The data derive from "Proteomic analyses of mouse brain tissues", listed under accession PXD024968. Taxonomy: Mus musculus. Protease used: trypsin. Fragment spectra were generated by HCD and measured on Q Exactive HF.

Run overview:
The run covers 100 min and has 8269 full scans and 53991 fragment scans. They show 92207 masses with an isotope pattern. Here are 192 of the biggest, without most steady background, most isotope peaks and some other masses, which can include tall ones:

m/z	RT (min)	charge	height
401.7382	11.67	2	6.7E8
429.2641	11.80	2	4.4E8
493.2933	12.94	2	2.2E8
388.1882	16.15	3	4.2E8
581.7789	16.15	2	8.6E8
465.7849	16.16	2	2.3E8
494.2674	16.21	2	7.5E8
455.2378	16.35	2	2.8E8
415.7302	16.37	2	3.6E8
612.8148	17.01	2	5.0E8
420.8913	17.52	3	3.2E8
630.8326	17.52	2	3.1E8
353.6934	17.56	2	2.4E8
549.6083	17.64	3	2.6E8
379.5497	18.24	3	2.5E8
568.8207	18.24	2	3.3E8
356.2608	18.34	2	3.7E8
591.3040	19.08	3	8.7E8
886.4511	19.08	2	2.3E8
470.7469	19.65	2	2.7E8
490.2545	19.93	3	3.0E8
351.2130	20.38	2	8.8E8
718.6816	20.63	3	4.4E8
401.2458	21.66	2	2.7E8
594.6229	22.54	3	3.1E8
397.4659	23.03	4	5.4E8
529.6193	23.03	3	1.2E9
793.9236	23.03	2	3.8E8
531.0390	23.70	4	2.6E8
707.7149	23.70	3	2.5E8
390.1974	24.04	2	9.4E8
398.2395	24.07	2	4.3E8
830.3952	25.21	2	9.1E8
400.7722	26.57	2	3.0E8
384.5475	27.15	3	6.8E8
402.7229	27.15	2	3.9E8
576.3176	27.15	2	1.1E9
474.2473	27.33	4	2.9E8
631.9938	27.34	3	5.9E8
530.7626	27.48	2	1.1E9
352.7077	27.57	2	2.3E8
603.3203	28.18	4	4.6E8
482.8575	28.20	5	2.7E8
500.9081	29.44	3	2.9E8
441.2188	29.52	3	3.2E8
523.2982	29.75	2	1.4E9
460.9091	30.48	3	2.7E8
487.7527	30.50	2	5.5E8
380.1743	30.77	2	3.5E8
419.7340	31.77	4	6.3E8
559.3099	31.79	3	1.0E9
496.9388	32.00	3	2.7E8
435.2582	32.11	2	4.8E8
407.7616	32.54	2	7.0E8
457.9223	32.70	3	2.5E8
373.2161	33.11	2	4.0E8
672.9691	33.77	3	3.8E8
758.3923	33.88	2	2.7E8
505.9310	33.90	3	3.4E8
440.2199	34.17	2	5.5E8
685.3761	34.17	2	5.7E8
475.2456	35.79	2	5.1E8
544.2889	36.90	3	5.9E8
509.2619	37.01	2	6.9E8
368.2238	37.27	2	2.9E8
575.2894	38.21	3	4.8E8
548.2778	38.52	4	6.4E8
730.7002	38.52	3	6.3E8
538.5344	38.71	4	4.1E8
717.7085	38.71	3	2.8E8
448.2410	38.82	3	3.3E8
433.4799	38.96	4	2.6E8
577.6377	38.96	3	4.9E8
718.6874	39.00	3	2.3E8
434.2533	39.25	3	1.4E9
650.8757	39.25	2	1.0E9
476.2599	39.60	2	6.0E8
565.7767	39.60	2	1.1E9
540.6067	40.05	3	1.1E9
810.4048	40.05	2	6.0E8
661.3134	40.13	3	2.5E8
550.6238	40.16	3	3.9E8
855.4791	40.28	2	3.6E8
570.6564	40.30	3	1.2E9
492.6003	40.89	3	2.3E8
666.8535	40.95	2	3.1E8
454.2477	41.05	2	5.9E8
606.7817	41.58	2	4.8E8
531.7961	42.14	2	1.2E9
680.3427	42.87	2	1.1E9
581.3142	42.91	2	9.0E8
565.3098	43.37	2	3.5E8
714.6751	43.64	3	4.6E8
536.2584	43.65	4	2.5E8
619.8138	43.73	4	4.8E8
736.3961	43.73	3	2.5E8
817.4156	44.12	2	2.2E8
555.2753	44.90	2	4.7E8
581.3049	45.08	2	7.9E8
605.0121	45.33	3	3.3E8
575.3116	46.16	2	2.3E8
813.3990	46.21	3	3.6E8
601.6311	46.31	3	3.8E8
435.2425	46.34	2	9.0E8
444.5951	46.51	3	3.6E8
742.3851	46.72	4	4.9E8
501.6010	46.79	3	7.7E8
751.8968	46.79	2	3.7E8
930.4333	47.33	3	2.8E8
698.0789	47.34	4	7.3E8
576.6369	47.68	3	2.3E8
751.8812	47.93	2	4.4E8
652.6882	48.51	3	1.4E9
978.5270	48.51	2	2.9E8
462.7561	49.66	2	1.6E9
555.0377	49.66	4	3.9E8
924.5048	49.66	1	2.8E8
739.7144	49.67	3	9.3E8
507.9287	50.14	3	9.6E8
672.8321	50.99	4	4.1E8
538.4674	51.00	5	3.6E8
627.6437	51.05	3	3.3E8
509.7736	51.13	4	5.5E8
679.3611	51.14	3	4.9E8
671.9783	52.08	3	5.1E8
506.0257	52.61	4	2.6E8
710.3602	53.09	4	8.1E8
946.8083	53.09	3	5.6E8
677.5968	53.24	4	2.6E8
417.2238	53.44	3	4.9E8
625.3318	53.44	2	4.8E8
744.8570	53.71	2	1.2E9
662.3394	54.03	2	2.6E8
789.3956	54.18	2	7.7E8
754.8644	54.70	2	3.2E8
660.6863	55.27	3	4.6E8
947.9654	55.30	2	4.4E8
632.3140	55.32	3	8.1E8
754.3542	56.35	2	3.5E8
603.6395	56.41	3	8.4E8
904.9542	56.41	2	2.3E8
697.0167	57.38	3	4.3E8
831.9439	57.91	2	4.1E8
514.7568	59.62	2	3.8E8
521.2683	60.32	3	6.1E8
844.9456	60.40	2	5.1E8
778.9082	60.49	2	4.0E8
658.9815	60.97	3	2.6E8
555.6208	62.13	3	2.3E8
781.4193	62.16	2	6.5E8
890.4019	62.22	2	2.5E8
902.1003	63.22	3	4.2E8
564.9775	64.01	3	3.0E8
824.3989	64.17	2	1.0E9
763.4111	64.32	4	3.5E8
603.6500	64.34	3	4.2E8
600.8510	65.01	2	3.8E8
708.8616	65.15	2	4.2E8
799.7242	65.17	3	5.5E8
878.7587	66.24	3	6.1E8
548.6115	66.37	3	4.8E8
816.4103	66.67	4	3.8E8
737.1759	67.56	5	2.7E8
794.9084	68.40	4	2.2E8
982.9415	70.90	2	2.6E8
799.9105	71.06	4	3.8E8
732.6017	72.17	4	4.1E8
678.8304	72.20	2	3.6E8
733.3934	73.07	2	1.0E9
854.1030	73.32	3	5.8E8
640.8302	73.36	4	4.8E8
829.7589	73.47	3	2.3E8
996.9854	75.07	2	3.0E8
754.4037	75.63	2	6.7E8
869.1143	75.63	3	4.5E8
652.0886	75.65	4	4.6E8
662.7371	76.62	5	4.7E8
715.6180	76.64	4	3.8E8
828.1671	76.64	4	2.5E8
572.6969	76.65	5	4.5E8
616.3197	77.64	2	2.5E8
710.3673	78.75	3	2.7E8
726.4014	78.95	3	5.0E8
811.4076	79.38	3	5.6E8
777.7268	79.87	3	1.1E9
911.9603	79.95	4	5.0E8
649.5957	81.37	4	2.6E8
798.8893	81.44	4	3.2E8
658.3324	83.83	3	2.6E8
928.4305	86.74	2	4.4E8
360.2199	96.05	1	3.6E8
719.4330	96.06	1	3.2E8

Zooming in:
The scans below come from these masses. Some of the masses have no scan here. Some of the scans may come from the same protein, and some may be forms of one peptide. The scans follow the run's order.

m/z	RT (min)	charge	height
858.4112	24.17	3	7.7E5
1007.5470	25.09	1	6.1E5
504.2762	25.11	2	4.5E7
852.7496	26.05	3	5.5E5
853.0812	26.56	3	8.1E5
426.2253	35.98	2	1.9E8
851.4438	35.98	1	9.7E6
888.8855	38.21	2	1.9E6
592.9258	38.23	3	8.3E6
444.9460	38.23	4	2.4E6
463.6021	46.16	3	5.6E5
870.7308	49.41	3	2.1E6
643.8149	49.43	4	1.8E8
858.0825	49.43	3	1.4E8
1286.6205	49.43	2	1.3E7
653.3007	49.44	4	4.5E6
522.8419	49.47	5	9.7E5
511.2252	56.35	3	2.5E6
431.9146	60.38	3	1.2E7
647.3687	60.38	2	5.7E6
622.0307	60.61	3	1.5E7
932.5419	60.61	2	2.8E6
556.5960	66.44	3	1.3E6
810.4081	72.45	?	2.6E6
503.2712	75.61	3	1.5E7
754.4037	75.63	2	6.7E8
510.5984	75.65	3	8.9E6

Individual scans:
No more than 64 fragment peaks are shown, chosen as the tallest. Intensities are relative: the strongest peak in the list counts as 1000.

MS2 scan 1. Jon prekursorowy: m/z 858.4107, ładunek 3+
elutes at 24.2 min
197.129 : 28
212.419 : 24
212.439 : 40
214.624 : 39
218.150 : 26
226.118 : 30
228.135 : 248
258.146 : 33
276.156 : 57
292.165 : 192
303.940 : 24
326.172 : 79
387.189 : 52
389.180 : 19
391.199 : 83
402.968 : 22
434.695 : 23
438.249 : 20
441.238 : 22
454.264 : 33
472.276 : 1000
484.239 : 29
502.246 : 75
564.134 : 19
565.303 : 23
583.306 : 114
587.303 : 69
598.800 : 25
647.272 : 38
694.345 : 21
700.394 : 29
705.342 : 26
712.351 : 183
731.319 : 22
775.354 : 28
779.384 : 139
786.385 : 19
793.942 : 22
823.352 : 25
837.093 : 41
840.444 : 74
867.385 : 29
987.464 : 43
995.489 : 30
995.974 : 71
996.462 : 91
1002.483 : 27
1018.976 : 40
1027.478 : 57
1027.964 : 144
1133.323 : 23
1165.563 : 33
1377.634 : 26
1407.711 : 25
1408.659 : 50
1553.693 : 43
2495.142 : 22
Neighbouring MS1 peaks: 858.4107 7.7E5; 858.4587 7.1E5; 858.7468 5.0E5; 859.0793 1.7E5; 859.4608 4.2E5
Sequence: LNYKPQEEYPDLSKHNN[+0.9840]HM[+15.9949]AK
Confidence in the match: 70%
Lower-ranked matches: LNYKPQEEYPDLSKHN[+0.9840]NHM[+15.9949]AK, probability 25%
Source protein: Creatine kinase M-type (Ckm, P07310)
Peak annotations, assuming the first: 228.135 [b2]; 1027.964 [y17++]; 996.462 [y8]; 391.199 [b3]; 326.172 [internal PDL]; 502.246 [y4]; 995.974 [y17-CH4SO++]; 1027.478 [b17-H2O++]; 1408.659 [y12]; 1553.693 [y13-H2O]; 1018.976 [y17-H2O++]; 647.272 [internal PQEEY]; 1165.563 [b9]; 1002.483 [b8]; 1377.634 [b11]; 218.150 [y2]; 598.800 [y10++]; 434.695 [y7++]; 731.319 [y6]; 438.249 [y4-CH4SO]

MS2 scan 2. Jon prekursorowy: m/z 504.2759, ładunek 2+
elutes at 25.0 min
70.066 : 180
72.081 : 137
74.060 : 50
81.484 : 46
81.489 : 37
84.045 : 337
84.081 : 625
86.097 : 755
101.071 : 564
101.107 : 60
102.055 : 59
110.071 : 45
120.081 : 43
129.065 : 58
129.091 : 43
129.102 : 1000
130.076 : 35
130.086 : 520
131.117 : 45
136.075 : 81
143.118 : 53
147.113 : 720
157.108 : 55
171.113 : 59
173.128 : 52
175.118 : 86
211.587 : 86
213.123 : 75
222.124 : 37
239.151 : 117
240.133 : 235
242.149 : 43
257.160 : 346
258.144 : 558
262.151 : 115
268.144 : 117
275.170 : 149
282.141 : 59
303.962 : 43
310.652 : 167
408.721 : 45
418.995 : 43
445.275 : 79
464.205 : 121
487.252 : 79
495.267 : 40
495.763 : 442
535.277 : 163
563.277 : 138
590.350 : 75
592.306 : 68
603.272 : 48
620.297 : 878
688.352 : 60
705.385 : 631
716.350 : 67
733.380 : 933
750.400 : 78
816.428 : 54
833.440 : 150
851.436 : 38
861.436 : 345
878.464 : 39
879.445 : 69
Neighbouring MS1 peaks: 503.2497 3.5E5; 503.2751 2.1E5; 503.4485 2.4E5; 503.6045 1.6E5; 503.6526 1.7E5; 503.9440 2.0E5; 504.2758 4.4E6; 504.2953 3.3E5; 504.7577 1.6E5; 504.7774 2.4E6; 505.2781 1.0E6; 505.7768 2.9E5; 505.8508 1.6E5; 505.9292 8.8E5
Sequence: RFC[+57.0215]VGLQK
Confidence in the match: 99%
Source protein: Creatine kinase M-type (Ckm, P07310)
Peak annotations: 129.102 [y1-H2O]; 733.380 [b6]; 620.297 [b5]; 86.097 [immonium L/I]; 147.113 [y1]; 705.385 [a6]; 84.081 [immonium K-NH3]; 101.071 [immonium Q]; 258.144 [y2-NH3]; 130.086 [y1-NH3]; 495.763 [p-NH3++]; 257.160 [y2-H2O]; 861.436 [b7]; 84.045 [immonium Q-NH3]; 310.652 [b5++]; 535.277 [a4]; 833.440 [a7]; 275.170 [y2]; 563.277 [b4]; 72.081 [immonium V]; 464.205 [b3]; 445.275 [y4]; 716.350 [b6-NH3]; 101.107 [immonium K]; 171.113 [internal GL]; 282.141 [b4++]; 143.118 [internal GL-CO]; 603.272 [b5-NH3]; 120.081 [immonium F]; 242.149 [internal LQ]; 495.267 [p-H2O++]; 851.436 [y7]

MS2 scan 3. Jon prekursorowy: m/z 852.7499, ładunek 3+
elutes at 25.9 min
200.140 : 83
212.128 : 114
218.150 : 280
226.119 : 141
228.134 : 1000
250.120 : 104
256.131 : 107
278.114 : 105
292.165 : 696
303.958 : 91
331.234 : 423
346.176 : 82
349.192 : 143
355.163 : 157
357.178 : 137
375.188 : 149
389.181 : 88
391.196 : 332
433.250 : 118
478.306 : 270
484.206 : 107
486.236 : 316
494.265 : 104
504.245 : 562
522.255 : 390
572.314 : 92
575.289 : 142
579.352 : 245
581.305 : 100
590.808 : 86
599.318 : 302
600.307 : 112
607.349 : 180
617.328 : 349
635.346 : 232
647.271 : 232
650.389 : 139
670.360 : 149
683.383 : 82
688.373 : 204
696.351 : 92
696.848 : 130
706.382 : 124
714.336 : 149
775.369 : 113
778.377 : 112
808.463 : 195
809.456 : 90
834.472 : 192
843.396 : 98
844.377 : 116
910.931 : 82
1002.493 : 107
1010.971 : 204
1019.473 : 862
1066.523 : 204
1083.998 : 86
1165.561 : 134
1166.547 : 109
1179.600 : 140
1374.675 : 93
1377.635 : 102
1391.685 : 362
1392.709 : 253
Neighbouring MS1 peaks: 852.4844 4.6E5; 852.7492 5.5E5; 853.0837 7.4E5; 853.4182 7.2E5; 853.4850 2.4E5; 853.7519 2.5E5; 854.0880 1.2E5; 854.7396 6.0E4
Sequence: LNYKPQEEYPDLSKHNNHMAK
Confidence in the match: 99%
Source protein: Creatine kinase M-type (Ckm, P07310)
Peak annotations: 228.134 [b2]; 1019.473 [y17++]; 1391.685 [y12]; 391.196 [b3]; 599.318 [b5-NH3]; 218.150 [y2]; 647.271 [internal PQEEY]; 1010.971 [y17-NH3++]; 1066.523 [y9]; 355.163 [internal PQE]; 714.336 [y6]; 349.192 [y3]; 1179.600 [y10]; 1165.561 [b9]; 696.848 [y12++ 13C]; 1002.493 [b8]; 484.206 [internal PQEE]; 1377.635 [b11]; 581.305 [y10-H2O++]; 1374.675 [y12-NH3]; 696.351 [y12++]; 200.140 [a2]

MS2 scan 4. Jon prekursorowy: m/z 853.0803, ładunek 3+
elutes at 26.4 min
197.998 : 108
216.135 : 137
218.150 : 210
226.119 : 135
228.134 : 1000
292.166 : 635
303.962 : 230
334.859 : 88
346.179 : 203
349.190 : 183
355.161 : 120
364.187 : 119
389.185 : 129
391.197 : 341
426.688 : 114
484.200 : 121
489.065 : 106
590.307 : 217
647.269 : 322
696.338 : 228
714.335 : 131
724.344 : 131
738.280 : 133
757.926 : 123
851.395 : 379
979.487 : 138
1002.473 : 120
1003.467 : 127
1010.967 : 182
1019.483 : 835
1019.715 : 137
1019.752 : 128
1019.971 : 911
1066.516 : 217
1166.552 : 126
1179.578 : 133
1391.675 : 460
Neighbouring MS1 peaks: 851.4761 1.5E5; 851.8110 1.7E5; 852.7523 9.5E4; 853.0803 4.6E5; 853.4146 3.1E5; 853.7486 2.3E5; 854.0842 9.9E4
Sequence: LNYKPQ[+0.9840]EEYPDLSKHNNHMAK
Confidence in the match: 50%
Lower-ranked matches: LNYKPQEEYPDLSKHNNHMAK as its M+1 isotope, probability 45%
Source protein: Creatine kinase M-type (Ckm, P07310)
Peak annotations, assuming the first: 228.134 [b2]; 1019.971 [y17++]; 292.166 [internal YK]; 1391.675 [y12]; 851.395 [y7]; 391.197 [b3]; 696.338 [y12++]; 1066.516 [y9]; 590.307 [y10++]; 218.150 [y2]; 349.190 [y3]; 1010.967 [y17-H2O++]; 979.487 [y8]; 216.135 [internal SK]; 714.335 [y6]; 1003.467 [b8]; 1166.552 [b9]; 364.187 [b6-H2O++]

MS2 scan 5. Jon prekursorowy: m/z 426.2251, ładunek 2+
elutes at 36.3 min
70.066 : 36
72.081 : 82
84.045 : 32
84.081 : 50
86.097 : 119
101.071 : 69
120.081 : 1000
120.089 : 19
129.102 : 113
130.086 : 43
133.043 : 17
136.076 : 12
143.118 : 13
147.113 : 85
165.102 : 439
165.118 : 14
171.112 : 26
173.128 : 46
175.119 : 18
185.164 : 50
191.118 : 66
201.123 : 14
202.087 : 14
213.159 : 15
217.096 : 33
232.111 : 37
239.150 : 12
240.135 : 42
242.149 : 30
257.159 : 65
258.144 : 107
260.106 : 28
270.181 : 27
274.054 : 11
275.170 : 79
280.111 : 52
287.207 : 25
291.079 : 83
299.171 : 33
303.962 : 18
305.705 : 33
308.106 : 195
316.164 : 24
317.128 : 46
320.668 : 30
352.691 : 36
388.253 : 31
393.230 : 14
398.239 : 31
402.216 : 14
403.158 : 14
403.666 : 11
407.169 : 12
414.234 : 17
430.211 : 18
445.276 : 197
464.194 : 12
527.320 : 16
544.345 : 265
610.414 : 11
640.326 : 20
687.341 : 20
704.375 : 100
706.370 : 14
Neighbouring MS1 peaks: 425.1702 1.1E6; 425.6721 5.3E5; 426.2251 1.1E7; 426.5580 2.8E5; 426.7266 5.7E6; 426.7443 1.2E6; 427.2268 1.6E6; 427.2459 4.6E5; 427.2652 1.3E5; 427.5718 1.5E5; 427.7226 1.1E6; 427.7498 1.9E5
Against scan 2, the neutral mass is about 156.10 Da lighter. Recurring here: scan 2's y1, y2 and y4. Moved by the same mass: scan 2's b3 to 308.106 (b2 here), b4 to 407.169 (b3 here), b5 to 464.194 (b4 here).
Sequence: FC[+57.0215]VGLQK
Confidence in the match: 99%
Source protein: Creatine kinase M-type (Ckm, P07310)
Peak annotations: 120.081 [immonium F]; 544.345 [y5]; 445.276 [y4]; 308.106 [b2]; 86.097 [immonium L/I]; 129.102 [y1-H2O]; 258.144 [y2-NH3]; 704.375 [y6]; 147.113 [y1]; 72.081 [immonium V]; 275.170 [y2]; 101.071 [immonium Q]; 257.159 [y2-H2O]; 280.111 [a2]; 84.081 [immonium K-NH3]; 317.128 [internal C[+57.0215]VG]; 130.086 [y1-NH3]; 232.111 [internal C[+57.0215]V-CO]; 352.691 [y6++]; 299.171 [internal GLQ]; 84.045 [immonium Q-NH3]; 388.253 [y3]; 398.239 [internal VGLQ]; 242.149 [internal LQ]; 260.106 [internal C[+57.0215]V]; 270.181 [internal VGL]; 171.112 [internal GL]; 430.211 [internal C[+57.0215]VGL]; 133.043 [immonium C(cam)]; 527.320 [y5-NH3]; 143.118 [internal GL-CO]; 464.194 [b4]; 407.169 [b3]

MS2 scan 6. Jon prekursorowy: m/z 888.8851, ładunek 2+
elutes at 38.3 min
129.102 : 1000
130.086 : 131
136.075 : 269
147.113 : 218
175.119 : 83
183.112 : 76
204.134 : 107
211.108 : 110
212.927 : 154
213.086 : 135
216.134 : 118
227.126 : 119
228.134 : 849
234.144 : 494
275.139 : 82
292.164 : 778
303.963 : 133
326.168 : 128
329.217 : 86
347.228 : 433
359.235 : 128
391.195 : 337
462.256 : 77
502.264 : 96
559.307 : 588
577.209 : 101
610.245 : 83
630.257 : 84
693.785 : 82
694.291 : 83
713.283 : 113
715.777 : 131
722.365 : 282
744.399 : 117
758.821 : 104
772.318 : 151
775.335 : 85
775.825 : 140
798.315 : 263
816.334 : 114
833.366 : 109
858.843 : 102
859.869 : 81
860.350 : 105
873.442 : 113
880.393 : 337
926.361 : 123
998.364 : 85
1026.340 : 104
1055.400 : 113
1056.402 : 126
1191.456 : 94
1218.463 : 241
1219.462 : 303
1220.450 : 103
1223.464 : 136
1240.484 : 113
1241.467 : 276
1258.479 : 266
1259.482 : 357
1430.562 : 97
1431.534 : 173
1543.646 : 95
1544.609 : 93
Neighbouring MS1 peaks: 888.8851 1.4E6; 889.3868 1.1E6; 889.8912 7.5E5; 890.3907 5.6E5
Sequence: LNYKPQEEYPDLSK with an iron(III) ion in place of three protons (+52.911 Da) (unlocalised)
Confidence in the match: 90%
Source protein: Creatine kinase M-type (Ckm, P07310)
Peak annotations: 129.102 [y1-H2O]; 228.134 [b2]; 292.164 [internal YK]; 559.307 [y5]; 234.144 [y2]; 347.228 [y3]; 1259.482 [y10 13C]; 391.195 [b3]; 1219.462 [b9 13C]; 722.365 [y6]; 1241.467 [y10-NH3]; 136.075 [immonium Y]; 1258.479 [y10]; 1218.463 [b9]; 147.113 [y1]; 772.318 [b12++]; 213.086 [internal PD]; 715.777 [b11++]; 130.086 [y1-NH3]; 1056.402 [b8 13C]; 926.361 [b7]; 216.134 [y2-H2O]; 744.399 [b6]; 1055.400 [b8]; 1240.484 [y10-H2O]; 211.108 [b2-NH3]; 1430.562 [b11]; 502.264 [b4-NH3]; 1543.646 [b12]; 329.217 [y3-H2O]; 775.335 [y12++]; 694.291 [y11++ 13C]; 693.785 [y11++]; 462.256 [y4]

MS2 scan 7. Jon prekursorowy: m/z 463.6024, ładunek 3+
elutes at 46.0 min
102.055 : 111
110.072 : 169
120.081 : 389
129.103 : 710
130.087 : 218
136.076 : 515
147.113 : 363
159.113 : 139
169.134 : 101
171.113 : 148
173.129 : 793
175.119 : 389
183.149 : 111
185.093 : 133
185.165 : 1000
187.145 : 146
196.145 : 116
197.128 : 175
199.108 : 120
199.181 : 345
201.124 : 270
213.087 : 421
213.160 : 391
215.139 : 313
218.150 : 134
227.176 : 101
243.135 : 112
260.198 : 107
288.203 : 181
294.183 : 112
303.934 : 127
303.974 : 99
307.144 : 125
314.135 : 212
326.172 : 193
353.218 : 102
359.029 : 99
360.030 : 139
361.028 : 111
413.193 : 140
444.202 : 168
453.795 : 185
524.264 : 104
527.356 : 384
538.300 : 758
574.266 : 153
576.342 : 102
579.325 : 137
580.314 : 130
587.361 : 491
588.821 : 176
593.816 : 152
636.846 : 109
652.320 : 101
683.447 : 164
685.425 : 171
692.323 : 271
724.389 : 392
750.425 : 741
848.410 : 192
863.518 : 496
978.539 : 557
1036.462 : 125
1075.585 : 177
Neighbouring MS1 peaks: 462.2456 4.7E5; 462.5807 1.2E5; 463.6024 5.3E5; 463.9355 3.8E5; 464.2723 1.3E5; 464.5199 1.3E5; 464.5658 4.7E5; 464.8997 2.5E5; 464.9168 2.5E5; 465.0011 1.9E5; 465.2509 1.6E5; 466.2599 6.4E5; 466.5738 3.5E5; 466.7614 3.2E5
Sequence: VLTPDLYNK[+57.0215]LR
Confidence in the match: 75%
Lower-ranked matches: something unlisted, probability 25%
Source protein: Creatine kinase M-type (Ckm, P07310), if the peptide is right
Peak annotations: 185.165 [a2]; 538.300 [y8++]; 750.425 [y5]; 978.539 [y7]; 136.076 [immonium Y]; 863.518 [y6]; 587.361 [y4]; 213.160 [b2]; 175.119 [y1]; 314.135 [internal TPD]; 326.172 [internal PDL]; 288.203 [y2]; 1075.585 [y8]; 588.821 [y9++]; 580.314 [y9-NH3++]; 294.183 [y4++]; 636.846 [y10-NH3++]

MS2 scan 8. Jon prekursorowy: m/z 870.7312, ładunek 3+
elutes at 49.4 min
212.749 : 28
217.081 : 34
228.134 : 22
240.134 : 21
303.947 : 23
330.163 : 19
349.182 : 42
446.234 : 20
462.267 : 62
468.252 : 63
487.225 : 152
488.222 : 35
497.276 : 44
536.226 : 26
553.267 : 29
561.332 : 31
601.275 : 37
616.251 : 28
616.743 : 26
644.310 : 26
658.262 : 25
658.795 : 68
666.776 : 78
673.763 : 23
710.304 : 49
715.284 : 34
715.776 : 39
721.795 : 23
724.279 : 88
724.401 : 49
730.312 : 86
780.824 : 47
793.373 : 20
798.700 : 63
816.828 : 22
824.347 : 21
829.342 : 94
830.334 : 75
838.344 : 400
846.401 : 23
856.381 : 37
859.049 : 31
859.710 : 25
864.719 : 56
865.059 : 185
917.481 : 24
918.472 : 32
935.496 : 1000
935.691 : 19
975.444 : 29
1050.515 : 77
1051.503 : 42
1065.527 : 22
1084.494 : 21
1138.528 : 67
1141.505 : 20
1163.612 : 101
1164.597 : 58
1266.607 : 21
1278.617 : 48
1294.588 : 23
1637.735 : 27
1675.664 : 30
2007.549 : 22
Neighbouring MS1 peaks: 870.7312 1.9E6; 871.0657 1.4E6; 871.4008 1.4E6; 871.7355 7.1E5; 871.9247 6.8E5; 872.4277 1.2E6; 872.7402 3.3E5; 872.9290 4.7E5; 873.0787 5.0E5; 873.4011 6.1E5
Sequence: TDLNHENLKGGDDLDPNYVLSSR + a calcium ion in place of two protons (+37.947 Da) (site open)
Confidence in the match: 90%
Source protein: Creatine kinase M-type (Ckm, P07310)
Peak annotations: 935.496 [y8]; 838.344 [b15++]; 865.059 [p-NH3+++]; 1163.612 [y10]; 829.342 [b15-H2O++]; 724.279 [b13++]; 666.776 [b12++]; 1050.515 [y9]; 468.252 [y8++]; 798.700 [y21+++]; 462.267 [y4]; 864.719 [p-H2O+++]; 710.304 [b6]; 724.401 [y6]; 1278.617 [y11]; 780.824 [b14++]; 349.182 [y3]; 715.776 [b13-NH3++]; 217.081 [b2]; 715.284 [b13-H2O++]; 918.472 [y8-NH3]; 561.332 [y5]; 1675.664 [b15]; 553.267 [b10-NH3++]; 658.262 [b12-NH3++]; 917.481 [y8-H2O]; 1065.527 [b9]; 228.134 [internal LN]; 824.347 [b7]; 330.163 [b3]

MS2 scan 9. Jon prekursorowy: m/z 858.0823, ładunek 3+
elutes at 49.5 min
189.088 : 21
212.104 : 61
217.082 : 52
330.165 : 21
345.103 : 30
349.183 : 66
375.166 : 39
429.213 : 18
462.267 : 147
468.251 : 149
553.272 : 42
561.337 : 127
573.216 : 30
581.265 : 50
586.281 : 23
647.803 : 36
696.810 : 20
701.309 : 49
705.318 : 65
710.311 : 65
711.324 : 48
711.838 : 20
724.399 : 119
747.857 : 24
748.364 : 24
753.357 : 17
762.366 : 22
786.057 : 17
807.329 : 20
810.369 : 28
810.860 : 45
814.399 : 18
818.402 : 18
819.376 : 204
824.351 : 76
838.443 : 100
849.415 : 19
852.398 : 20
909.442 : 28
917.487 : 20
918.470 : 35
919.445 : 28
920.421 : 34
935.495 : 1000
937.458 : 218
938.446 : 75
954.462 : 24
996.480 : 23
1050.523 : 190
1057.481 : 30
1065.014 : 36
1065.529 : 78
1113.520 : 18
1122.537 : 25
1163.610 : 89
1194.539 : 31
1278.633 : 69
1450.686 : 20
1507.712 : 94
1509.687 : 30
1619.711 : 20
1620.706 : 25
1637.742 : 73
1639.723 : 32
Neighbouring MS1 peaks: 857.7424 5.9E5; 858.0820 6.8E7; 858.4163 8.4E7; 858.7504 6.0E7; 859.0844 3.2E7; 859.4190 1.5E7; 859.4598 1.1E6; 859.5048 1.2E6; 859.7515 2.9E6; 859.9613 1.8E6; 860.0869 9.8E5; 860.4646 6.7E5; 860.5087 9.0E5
Relative to scan 8, this peptide measures about 37.95 Da lighter. The peaks in common include scan 8's y4, y5, y6, y8, y8++, y9, y10 and y11. Moved by the same mass, divided by the ion's charge: that scan's b12++ to 647.803, b13++ to 705.318, b15 to 1637.742, b15++ to 819.376, y21+++ to 786.057.
Sequence: TDLNHENLKGGDDLDPNYVLSSR
Confidence in the match: 99%
Source protein: Creatine kinase M-type (Ckm, P07310)
Peak annotations: 935.495 [y8]; 819.376 [b15++]; 1050.523 [y9]; 468.251 [y8++]; 462.267 [y4]; 561.337 [y5]; 724.399 [y6]; 838.443 [y7]; 1507.712 [y14]; 1163.610 [y10]; 1065.529 [b9]; 824.351 [b7]; 1637.742 [b15]; 1278.633 [y11]; 349.183 [y3]; 710.311 [b6]; 705.318 [b13++]; 212.104 [internal PN]; 217.082 [b2]; 581.265 [b5]; 810.860 [b15-NH3++]; 553.272 [b10-NH3++]; 375.166 [internal PNY]; 1065.014 [y19++]; 647.803 [b12++]; 918.470 [y8-NH3]; 920.421 [b8-NH3]; 345.103 [internal GGDD]; 810.369 [b15-H2O++]; 1620.706 [b15-NH3]; 748.364 [y20+++]; 996.480 [y18++]; 330.165 [b3]; 189.088 [a2]; 917.487 [y8-H2O]; 807.329 [b7-NH3]; 1450.686 [y13]; 1619.711 [b15-H2O]; 696.810 [b13-NH3++]; 852.398 [p-NH3+++]; 818.402 [y15++]; 1113.520 [y20-NH3++]; 786.057 [y21+++]; 753.357 [b14-NH3++]

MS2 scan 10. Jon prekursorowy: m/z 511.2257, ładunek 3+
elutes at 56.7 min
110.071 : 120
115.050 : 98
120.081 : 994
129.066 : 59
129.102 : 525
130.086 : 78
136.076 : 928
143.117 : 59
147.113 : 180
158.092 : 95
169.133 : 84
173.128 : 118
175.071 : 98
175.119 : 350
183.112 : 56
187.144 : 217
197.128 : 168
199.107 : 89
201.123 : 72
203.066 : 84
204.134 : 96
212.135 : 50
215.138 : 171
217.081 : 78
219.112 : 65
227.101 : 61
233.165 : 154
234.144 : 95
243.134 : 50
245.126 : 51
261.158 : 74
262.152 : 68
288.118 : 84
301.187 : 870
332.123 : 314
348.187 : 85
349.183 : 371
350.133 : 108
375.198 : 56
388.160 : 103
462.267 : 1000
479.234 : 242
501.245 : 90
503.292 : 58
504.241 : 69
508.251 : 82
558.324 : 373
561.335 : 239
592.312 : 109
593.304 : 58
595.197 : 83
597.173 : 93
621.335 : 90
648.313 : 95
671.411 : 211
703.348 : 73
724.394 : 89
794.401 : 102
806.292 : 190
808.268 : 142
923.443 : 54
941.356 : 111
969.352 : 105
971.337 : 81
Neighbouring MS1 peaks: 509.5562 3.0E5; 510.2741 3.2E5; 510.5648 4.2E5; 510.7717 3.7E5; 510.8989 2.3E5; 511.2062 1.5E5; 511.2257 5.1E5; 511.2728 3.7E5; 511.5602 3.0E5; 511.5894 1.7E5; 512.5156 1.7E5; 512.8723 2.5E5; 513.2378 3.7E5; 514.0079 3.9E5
Against scan 9, the neutral mass is about 1040.57 Da lighter. The peaks in common include scan 9's y3, y4, y5 and y6. Shifted by that mass: that scan's b15 to 597.173 (b6 here).
Sequence: GGDDLDPNYVLSSR, carrying an aluminium ion in place of three protons (+23.958 Da) at an undetermined site
Confidence in the match: 90%
Source protein: Creatine kinase M-type (Ckm, P07310) (or a close relative)
Peak annotations: 462.267 [y4]; 136.076 [immonium Y]; 349.183 [y3]; 175.119 [y1]; 561.335 [y5]; 808.268 [b8]; 115.050 [b2]; 158.092 [y1-NH3]; 597.173 [b6]; 724.394 [y6]; 971.337 [b9]; 262.152 [y2]; 245.126 [y2-NH3]

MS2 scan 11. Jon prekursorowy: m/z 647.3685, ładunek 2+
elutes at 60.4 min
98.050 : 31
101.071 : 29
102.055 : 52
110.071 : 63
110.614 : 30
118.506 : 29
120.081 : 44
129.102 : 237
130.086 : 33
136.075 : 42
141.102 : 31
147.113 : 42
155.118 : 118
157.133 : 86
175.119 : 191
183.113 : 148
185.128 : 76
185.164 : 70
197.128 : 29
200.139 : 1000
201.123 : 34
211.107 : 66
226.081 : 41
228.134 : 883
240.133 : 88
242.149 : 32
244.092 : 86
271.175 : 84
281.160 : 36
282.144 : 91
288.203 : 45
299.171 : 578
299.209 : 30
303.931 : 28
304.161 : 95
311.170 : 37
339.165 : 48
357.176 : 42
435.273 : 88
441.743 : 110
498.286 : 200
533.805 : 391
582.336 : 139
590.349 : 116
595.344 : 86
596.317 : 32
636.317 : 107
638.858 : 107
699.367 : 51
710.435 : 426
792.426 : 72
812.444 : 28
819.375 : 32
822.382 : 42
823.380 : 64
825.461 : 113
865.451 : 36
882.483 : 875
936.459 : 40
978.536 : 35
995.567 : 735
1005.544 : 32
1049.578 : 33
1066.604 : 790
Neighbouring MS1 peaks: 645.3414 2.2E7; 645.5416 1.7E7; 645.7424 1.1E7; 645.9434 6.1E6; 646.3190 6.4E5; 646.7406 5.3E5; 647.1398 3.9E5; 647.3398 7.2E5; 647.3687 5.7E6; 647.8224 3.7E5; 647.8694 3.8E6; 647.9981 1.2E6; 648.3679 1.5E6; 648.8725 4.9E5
Sequence: NLALGDKFFLR
Confidence in the match: 99%
Source protein: Myosin-binding protein H (Mybph, P70402)
Peak annotations: 200.139 [a2]; 228.134 [b2]; 882.483 [y7]; 1066.604 [y9]; 995.567 [y8]; 299.171 [b3]; 710.435 [y5]; 533.805 [y9++]; 498.286 [y8++]; 175.119 [y1]; 582.336 [y4]; 590.349 [y10++]; 825.461 [y6]; 441.743 [y7++]; 638.858 [p-NH3++]; 282.144 [b3-NH3]; 435.273 [y3]; 157.133 [internal LA-CO]; 271.175 [a3]; 185.128 [internal LA]; 211.107 [b2-NH3]; 288.203 [y2]; 120.081 [immonium F]; 357.176 [internal ALGD]; 865.451 [y7-NH3]; 281.160 [b3-H2O]; 978.536 [y8-NH3]; 1049.578 [y9-NH3]; 242.149 [internal ALG]

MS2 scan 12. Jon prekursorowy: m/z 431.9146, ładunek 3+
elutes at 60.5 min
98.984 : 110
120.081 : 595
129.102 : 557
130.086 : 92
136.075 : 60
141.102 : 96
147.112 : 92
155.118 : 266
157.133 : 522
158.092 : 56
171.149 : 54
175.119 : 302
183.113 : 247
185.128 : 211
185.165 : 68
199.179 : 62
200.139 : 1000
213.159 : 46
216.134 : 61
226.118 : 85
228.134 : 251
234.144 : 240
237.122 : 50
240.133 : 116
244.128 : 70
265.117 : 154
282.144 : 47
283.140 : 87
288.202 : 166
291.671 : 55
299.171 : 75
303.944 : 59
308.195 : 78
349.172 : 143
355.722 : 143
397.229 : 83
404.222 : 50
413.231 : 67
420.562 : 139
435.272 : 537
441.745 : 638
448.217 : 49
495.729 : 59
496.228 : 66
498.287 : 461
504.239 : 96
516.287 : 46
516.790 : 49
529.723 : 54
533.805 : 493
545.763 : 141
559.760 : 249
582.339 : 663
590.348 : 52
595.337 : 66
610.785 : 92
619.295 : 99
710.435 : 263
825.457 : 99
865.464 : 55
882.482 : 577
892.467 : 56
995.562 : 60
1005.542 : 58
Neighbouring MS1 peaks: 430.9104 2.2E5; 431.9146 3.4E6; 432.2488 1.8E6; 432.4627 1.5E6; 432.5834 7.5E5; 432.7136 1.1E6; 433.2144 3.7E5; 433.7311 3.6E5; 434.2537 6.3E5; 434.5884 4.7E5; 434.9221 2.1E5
The same neutral mass as scan 11, in a different charge state and at about the same time. The peaks in common include scan 11's y5, y6, y7, y7++, y8, y8++, y9++ and y10++.
Sequence: NLALGDKFFLR
Confidence in the match: 99%
Source protein: Myosin-binding protein H (Mybph, P70402)
Peak annotations: 200.139 [a2]; 582.339 [y4]; 441.745 [y7++]; 120.081 [immonium F]; 882.482 [y7]; 435.272 [y3]; 157.133 [internal LA-CO]; 533.805 [y9++]; 498.287 [y8++]; 175.119 [y1]; 710.435 [y5]; 228.134 [b2]; 185.128 [internal LA]; 288.202 [y2]; 355.722 [y5++]; 825.457 [y6]; 299.171 [b3]; 244.128 [internal DK]; 413.231 [y6++]; 216.134 [internal DK-CO]; 995.562 [y8]; 158.092 [y1-NH3]; 291.671 [y4++]; 865.464 [y7-NH3]; 590.348 [y10++]; 448.217 [internal GDKF]; 282.144 [b3-NH3]

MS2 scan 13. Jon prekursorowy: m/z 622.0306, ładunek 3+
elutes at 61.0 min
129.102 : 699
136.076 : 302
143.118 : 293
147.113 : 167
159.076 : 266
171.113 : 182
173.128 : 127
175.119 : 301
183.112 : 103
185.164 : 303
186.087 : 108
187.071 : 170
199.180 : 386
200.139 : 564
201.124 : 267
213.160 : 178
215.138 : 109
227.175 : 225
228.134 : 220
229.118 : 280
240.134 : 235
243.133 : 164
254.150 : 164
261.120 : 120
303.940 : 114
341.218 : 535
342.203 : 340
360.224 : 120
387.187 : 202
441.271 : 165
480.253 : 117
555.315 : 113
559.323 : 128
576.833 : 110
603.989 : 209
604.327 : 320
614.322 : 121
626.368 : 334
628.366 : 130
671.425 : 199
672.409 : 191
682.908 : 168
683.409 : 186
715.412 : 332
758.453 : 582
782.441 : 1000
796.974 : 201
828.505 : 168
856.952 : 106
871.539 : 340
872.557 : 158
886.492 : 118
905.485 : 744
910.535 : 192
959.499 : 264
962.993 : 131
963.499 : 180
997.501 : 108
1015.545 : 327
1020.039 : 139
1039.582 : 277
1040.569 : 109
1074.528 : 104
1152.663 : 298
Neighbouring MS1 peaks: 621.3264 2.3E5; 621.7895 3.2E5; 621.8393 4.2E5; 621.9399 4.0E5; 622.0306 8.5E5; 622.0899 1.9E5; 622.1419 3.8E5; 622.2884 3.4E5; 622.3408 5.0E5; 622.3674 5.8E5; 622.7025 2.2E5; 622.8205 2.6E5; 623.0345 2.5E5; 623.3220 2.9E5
Sequence: ASIDILVIEKPGPPSSIK
Confidence in the match: 99%
Source protein: Myosin-binding protein H (Mybph, P70402)
Peak annotations: 782.441 [y8]; 129.102 [y1-H2O]; 342.203 [internal IDI]; 626.368 [y12++]; 1152.663 [y11]; 1039.582 [y10]; 159.076 [b2]; 387.187 [b4]; 796.974 [y15++]; 910.535 [y9]; 683.409 [y13++ 13C]; 682.908 [y13++]; 147.113 [y1]; 441.271 [internal DILV]; 254.150 [b3-H2O]; 628.366 [y6]; 576.833 [y11++]

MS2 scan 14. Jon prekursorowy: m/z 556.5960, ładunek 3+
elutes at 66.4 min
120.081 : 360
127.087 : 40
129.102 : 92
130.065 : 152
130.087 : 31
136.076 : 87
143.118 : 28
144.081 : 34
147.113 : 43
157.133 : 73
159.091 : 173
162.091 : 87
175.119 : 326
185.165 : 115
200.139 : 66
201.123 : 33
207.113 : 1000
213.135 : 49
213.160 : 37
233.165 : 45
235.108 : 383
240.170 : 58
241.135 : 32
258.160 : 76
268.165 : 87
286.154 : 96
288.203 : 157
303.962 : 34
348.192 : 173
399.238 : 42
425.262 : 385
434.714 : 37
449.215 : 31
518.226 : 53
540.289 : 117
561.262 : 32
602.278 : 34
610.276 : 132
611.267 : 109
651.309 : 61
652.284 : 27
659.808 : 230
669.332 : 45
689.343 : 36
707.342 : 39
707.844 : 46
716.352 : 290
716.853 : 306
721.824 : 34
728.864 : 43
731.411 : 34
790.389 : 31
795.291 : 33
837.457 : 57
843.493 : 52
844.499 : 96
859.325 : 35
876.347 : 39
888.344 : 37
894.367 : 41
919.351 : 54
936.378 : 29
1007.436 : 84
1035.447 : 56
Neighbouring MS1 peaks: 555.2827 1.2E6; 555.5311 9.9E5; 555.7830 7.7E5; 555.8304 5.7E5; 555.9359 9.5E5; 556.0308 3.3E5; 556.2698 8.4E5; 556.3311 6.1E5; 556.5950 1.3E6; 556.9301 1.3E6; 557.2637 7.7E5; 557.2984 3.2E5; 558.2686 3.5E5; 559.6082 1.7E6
Sequence: SFLVWVNEEDHLR and an aluminium ion in place of three protons (+23.958 Da), position not fixed by the fragments
Confidence in the match: 90%
Source protein: Creatine kinase M-type (Ckm, P07310)
Peak annotations: 207.113 [a2]; 425.262 [y3]; 235.108 [b2]; 120.081 [immonium F]; 175.119 [y1]; 159.091 [immonium W]; 348.192 [b3]; 288.203 [y2]; 540.289 [y4]; 185.165 [internal LV-CO]; 611.267 [y9++]; 286.154 [internal VW]; 258.160 [internal VW-CO]; 1035.447 [y8]; 919.351 [y7-NH3]; 518.226 [y8++]; 213.135 [y3++]; 669.332 [y5]; 399.238 [internal LVW]; 213.160 [internal LV]; 936.378 [y7]; 652.284 [y10-NH3++]

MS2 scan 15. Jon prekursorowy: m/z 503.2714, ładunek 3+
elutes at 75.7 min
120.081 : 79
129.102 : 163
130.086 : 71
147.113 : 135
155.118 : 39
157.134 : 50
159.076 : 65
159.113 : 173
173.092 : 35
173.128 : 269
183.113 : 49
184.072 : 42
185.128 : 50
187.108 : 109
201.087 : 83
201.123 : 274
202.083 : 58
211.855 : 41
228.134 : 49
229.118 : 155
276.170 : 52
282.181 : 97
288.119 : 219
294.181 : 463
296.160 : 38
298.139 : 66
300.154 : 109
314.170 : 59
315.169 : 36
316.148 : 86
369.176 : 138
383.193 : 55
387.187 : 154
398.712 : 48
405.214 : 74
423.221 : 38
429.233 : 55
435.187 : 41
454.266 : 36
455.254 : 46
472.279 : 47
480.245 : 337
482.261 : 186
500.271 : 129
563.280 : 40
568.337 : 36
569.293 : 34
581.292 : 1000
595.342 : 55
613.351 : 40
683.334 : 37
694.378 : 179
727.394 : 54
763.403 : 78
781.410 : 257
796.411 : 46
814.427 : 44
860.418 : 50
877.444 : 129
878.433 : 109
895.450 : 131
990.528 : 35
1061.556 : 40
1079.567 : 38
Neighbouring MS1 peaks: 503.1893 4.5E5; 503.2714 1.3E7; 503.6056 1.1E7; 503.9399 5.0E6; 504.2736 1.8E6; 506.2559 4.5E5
Sequence: LSVEALNSLTGEFK
Confidence in the match: 99%
Source protein: Creatine kinase M-type (Ckm, P07310)
Peak annotations: 581.292 [y5]; 294.181 [y2]; 480.245 [y4]; 201.123 [b2]; 173.128 [a2]; 781.410 [y7]; 288.119 [internal TGE]; 482.261 [b5-H2O]; 694.378 [y6]; 159.113 [internal SV-CO]; 129.102 [y1-H2O]; 229.118 [internal VE]; 387.187 [internal SVEA]; 147.113 [y1]; 895.450 [y8]; 877.444 [y8-H2O]; 500.271 [b5]; 187.108 [internal SV]; 300.154 [internal VEA]; 878.433 [y8-NH3]; 282.181 [b3-H2O]; 316.148 [internal SVE]; 201.087 [internal EA]; 120.081 [immonium F]; 763.403 [y7-H2O]; 405.214 [y3-H2O]; 130.086 [y1-NH3]; 298.139 [internal SVE-H2O]; 159.076 [internal TG]; 314.170 [internal EAL]; 202.083 [internal NS]; 429.233 [b4]; 595.342 [b6-H2O]; 727.394 [b7]; 276.170 [y2-H2O]; 185.128 [internal AL]; 157.134 [internal AL-CO]; 183.113 [b2-H2O]; 228.134 [internal LN]; 472.279 [a5]; 796.411 [b8-H2O]; 814.427 [b8]; 184.072 [internal NS-H2O]; 435.187 [internal TGEF]; 613.351 [b6]; 1061.556 [y10-H2O]; 563.280 [y5-H2O]; 1079.567 [y10]; 423.221 [y3]; 296.160 [internal EAL-H2O]; 173.092 [internal EA-CO]; 990.528 [y9-H2O]

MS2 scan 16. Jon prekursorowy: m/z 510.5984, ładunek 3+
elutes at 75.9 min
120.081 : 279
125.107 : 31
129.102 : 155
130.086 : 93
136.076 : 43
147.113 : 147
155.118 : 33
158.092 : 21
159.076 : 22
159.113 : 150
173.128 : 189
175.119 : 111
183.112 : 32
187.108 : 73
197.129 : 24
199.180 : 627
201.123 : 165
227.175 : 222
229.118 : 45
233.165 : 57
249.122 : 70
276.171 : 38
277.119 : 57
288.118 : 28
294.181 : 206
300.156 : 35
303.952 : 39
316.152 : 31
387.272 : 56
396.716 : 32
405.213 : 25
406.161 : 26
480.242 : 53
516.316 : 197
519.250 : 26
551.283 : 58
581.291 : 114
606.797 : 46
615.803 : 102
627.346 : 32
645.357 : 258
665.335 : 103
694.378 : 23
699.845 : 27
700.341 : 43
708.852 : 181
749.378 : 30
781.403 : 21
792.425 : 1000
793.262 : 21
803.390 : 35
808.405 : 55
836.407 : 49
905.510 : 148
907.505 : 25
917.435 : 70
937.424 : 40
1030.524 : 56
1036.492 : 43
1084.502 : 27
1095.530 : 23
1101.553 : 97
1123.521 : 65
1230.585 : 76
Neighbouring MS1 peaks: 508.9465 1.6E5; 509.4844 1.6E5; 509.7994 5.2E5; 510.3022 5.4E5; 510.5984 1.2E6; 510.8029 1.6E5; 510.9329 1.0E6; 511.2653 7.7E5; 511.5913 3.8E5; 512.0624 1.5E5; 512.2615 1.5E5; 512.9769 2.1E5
Sequence: no peptide assigned

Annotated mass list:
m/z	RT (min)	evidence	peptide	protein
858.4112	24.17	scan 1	LNYKPQEEYPDLSKHNN[+0.9840]HM[+15.9949]AK (site uncertain)	Ckm
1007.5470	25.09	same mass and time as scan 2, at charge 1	RFC[+57.0215]VGLQK	Ckm
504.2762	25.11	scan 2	RFC[+57.0215]VGLQK	Ckm
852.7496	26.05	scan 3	LNYKPQEEYPDLSKHNNHMAK	Ckm
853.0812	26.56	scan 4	LNYKPQ[+0.9840]EEYPDLSKHNNHMAK (uncertain)	Ckm
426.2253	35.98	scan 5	FC[+57.0215]VGLQK	Ckm
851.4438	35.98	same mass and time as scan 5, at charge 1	FC[+57.0215]VGLQK	Ckm
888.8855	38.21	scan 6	LNYKPQEEYPDLSK with an iron(III) ion in place of three protons (+52.911 Da); the site is not settled	Ckm
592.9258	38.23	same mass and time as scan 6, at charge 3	LNYKPQEEYPDLSK with an iron(III) ion in place of three protons (+52.911 Da); the site is not settled	Ckm
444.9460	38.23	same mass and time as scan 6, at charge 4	LNYKPQEEYPDLSK and an iron(III) ion in place of three protons (+52.911 Da), position not fixed by the fragments	Ckm
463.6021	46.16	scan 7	VLTPDLYNK[+57.0215]LR (uncertain)	Ckm, if the peptide is right
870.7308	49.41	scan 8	TDLNHENLKGGDDLDPNYVLSSR, carrying a calcium ion in place of two protons (+37.947 Da) at an undetermined site	Ckm
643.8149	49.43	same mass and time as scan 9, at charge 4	TDLNHENLKGGDDLDPNYVLSSR	Ckm
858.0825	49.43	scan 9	TDLNHENLKGGDDLDPNYVLSSR	Ckm
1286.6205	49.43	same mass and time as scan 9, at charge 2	TDLNHENLKGGDDLDPNYVLSSR	Ckm
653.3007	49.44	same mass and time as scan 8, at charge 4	TDLNHENLKGGDDLDPNYVLSSR with a calcium ion in place of two protons (+37.947 Da) (unlocalised)	Ckm
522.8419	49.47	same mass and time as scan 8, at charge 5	TDLNHENLKGGDDLDPNYVLSSR with a calcium ion in place of two protons (+37.947 Da) (unlocalised)	Ckm
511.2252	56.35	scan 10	GGDDLDPNYVLSSR + an aluminium ion in place of three protons (+23.958 Da) (site open)	Ckm (or a close relative)
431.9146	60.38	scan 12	NLALGDKFFLR	Mybph
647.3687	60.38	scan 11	NLALGDKFFLR	Mybph
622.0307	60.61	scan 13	ASIDILVIEKPGPPSSIK	Mybph
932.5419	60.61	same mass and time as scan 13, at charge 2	ASIDILVIEKPGPPSSIK	Mybph
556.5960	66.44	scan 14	SFLVWVNEEDHLR with an aluminium ion in place of three protons (+23.958 Da); the site is not settled	Ckm
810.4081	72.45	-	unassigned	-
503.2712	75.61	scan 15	LSVEALNSLTGEFK	Ckm
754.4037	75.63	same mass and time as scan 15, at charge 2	LSVEALNSLTGEFK	Ckm
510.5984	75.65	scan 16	unassigned	-

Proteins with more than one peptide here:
- Scans 1, 2, 3, 4, 5, 6, 8, 9, 10, 14 and 15: 8 peptides of Creatine kinase M-type (Ckm, P07310). These scans cover residues 12-32, 108-130, 157-170, 224-236 and 252-259 of its 381 residues. 1 of the peptides could also come from a close relative. Scan 7 may belong here too.
- Scans 11, 12 and 13: 2 peptides of Myosin-binding protein H (Mybph, P70402). These scans cover residues 140-150 and 263-280 of its 483 residues.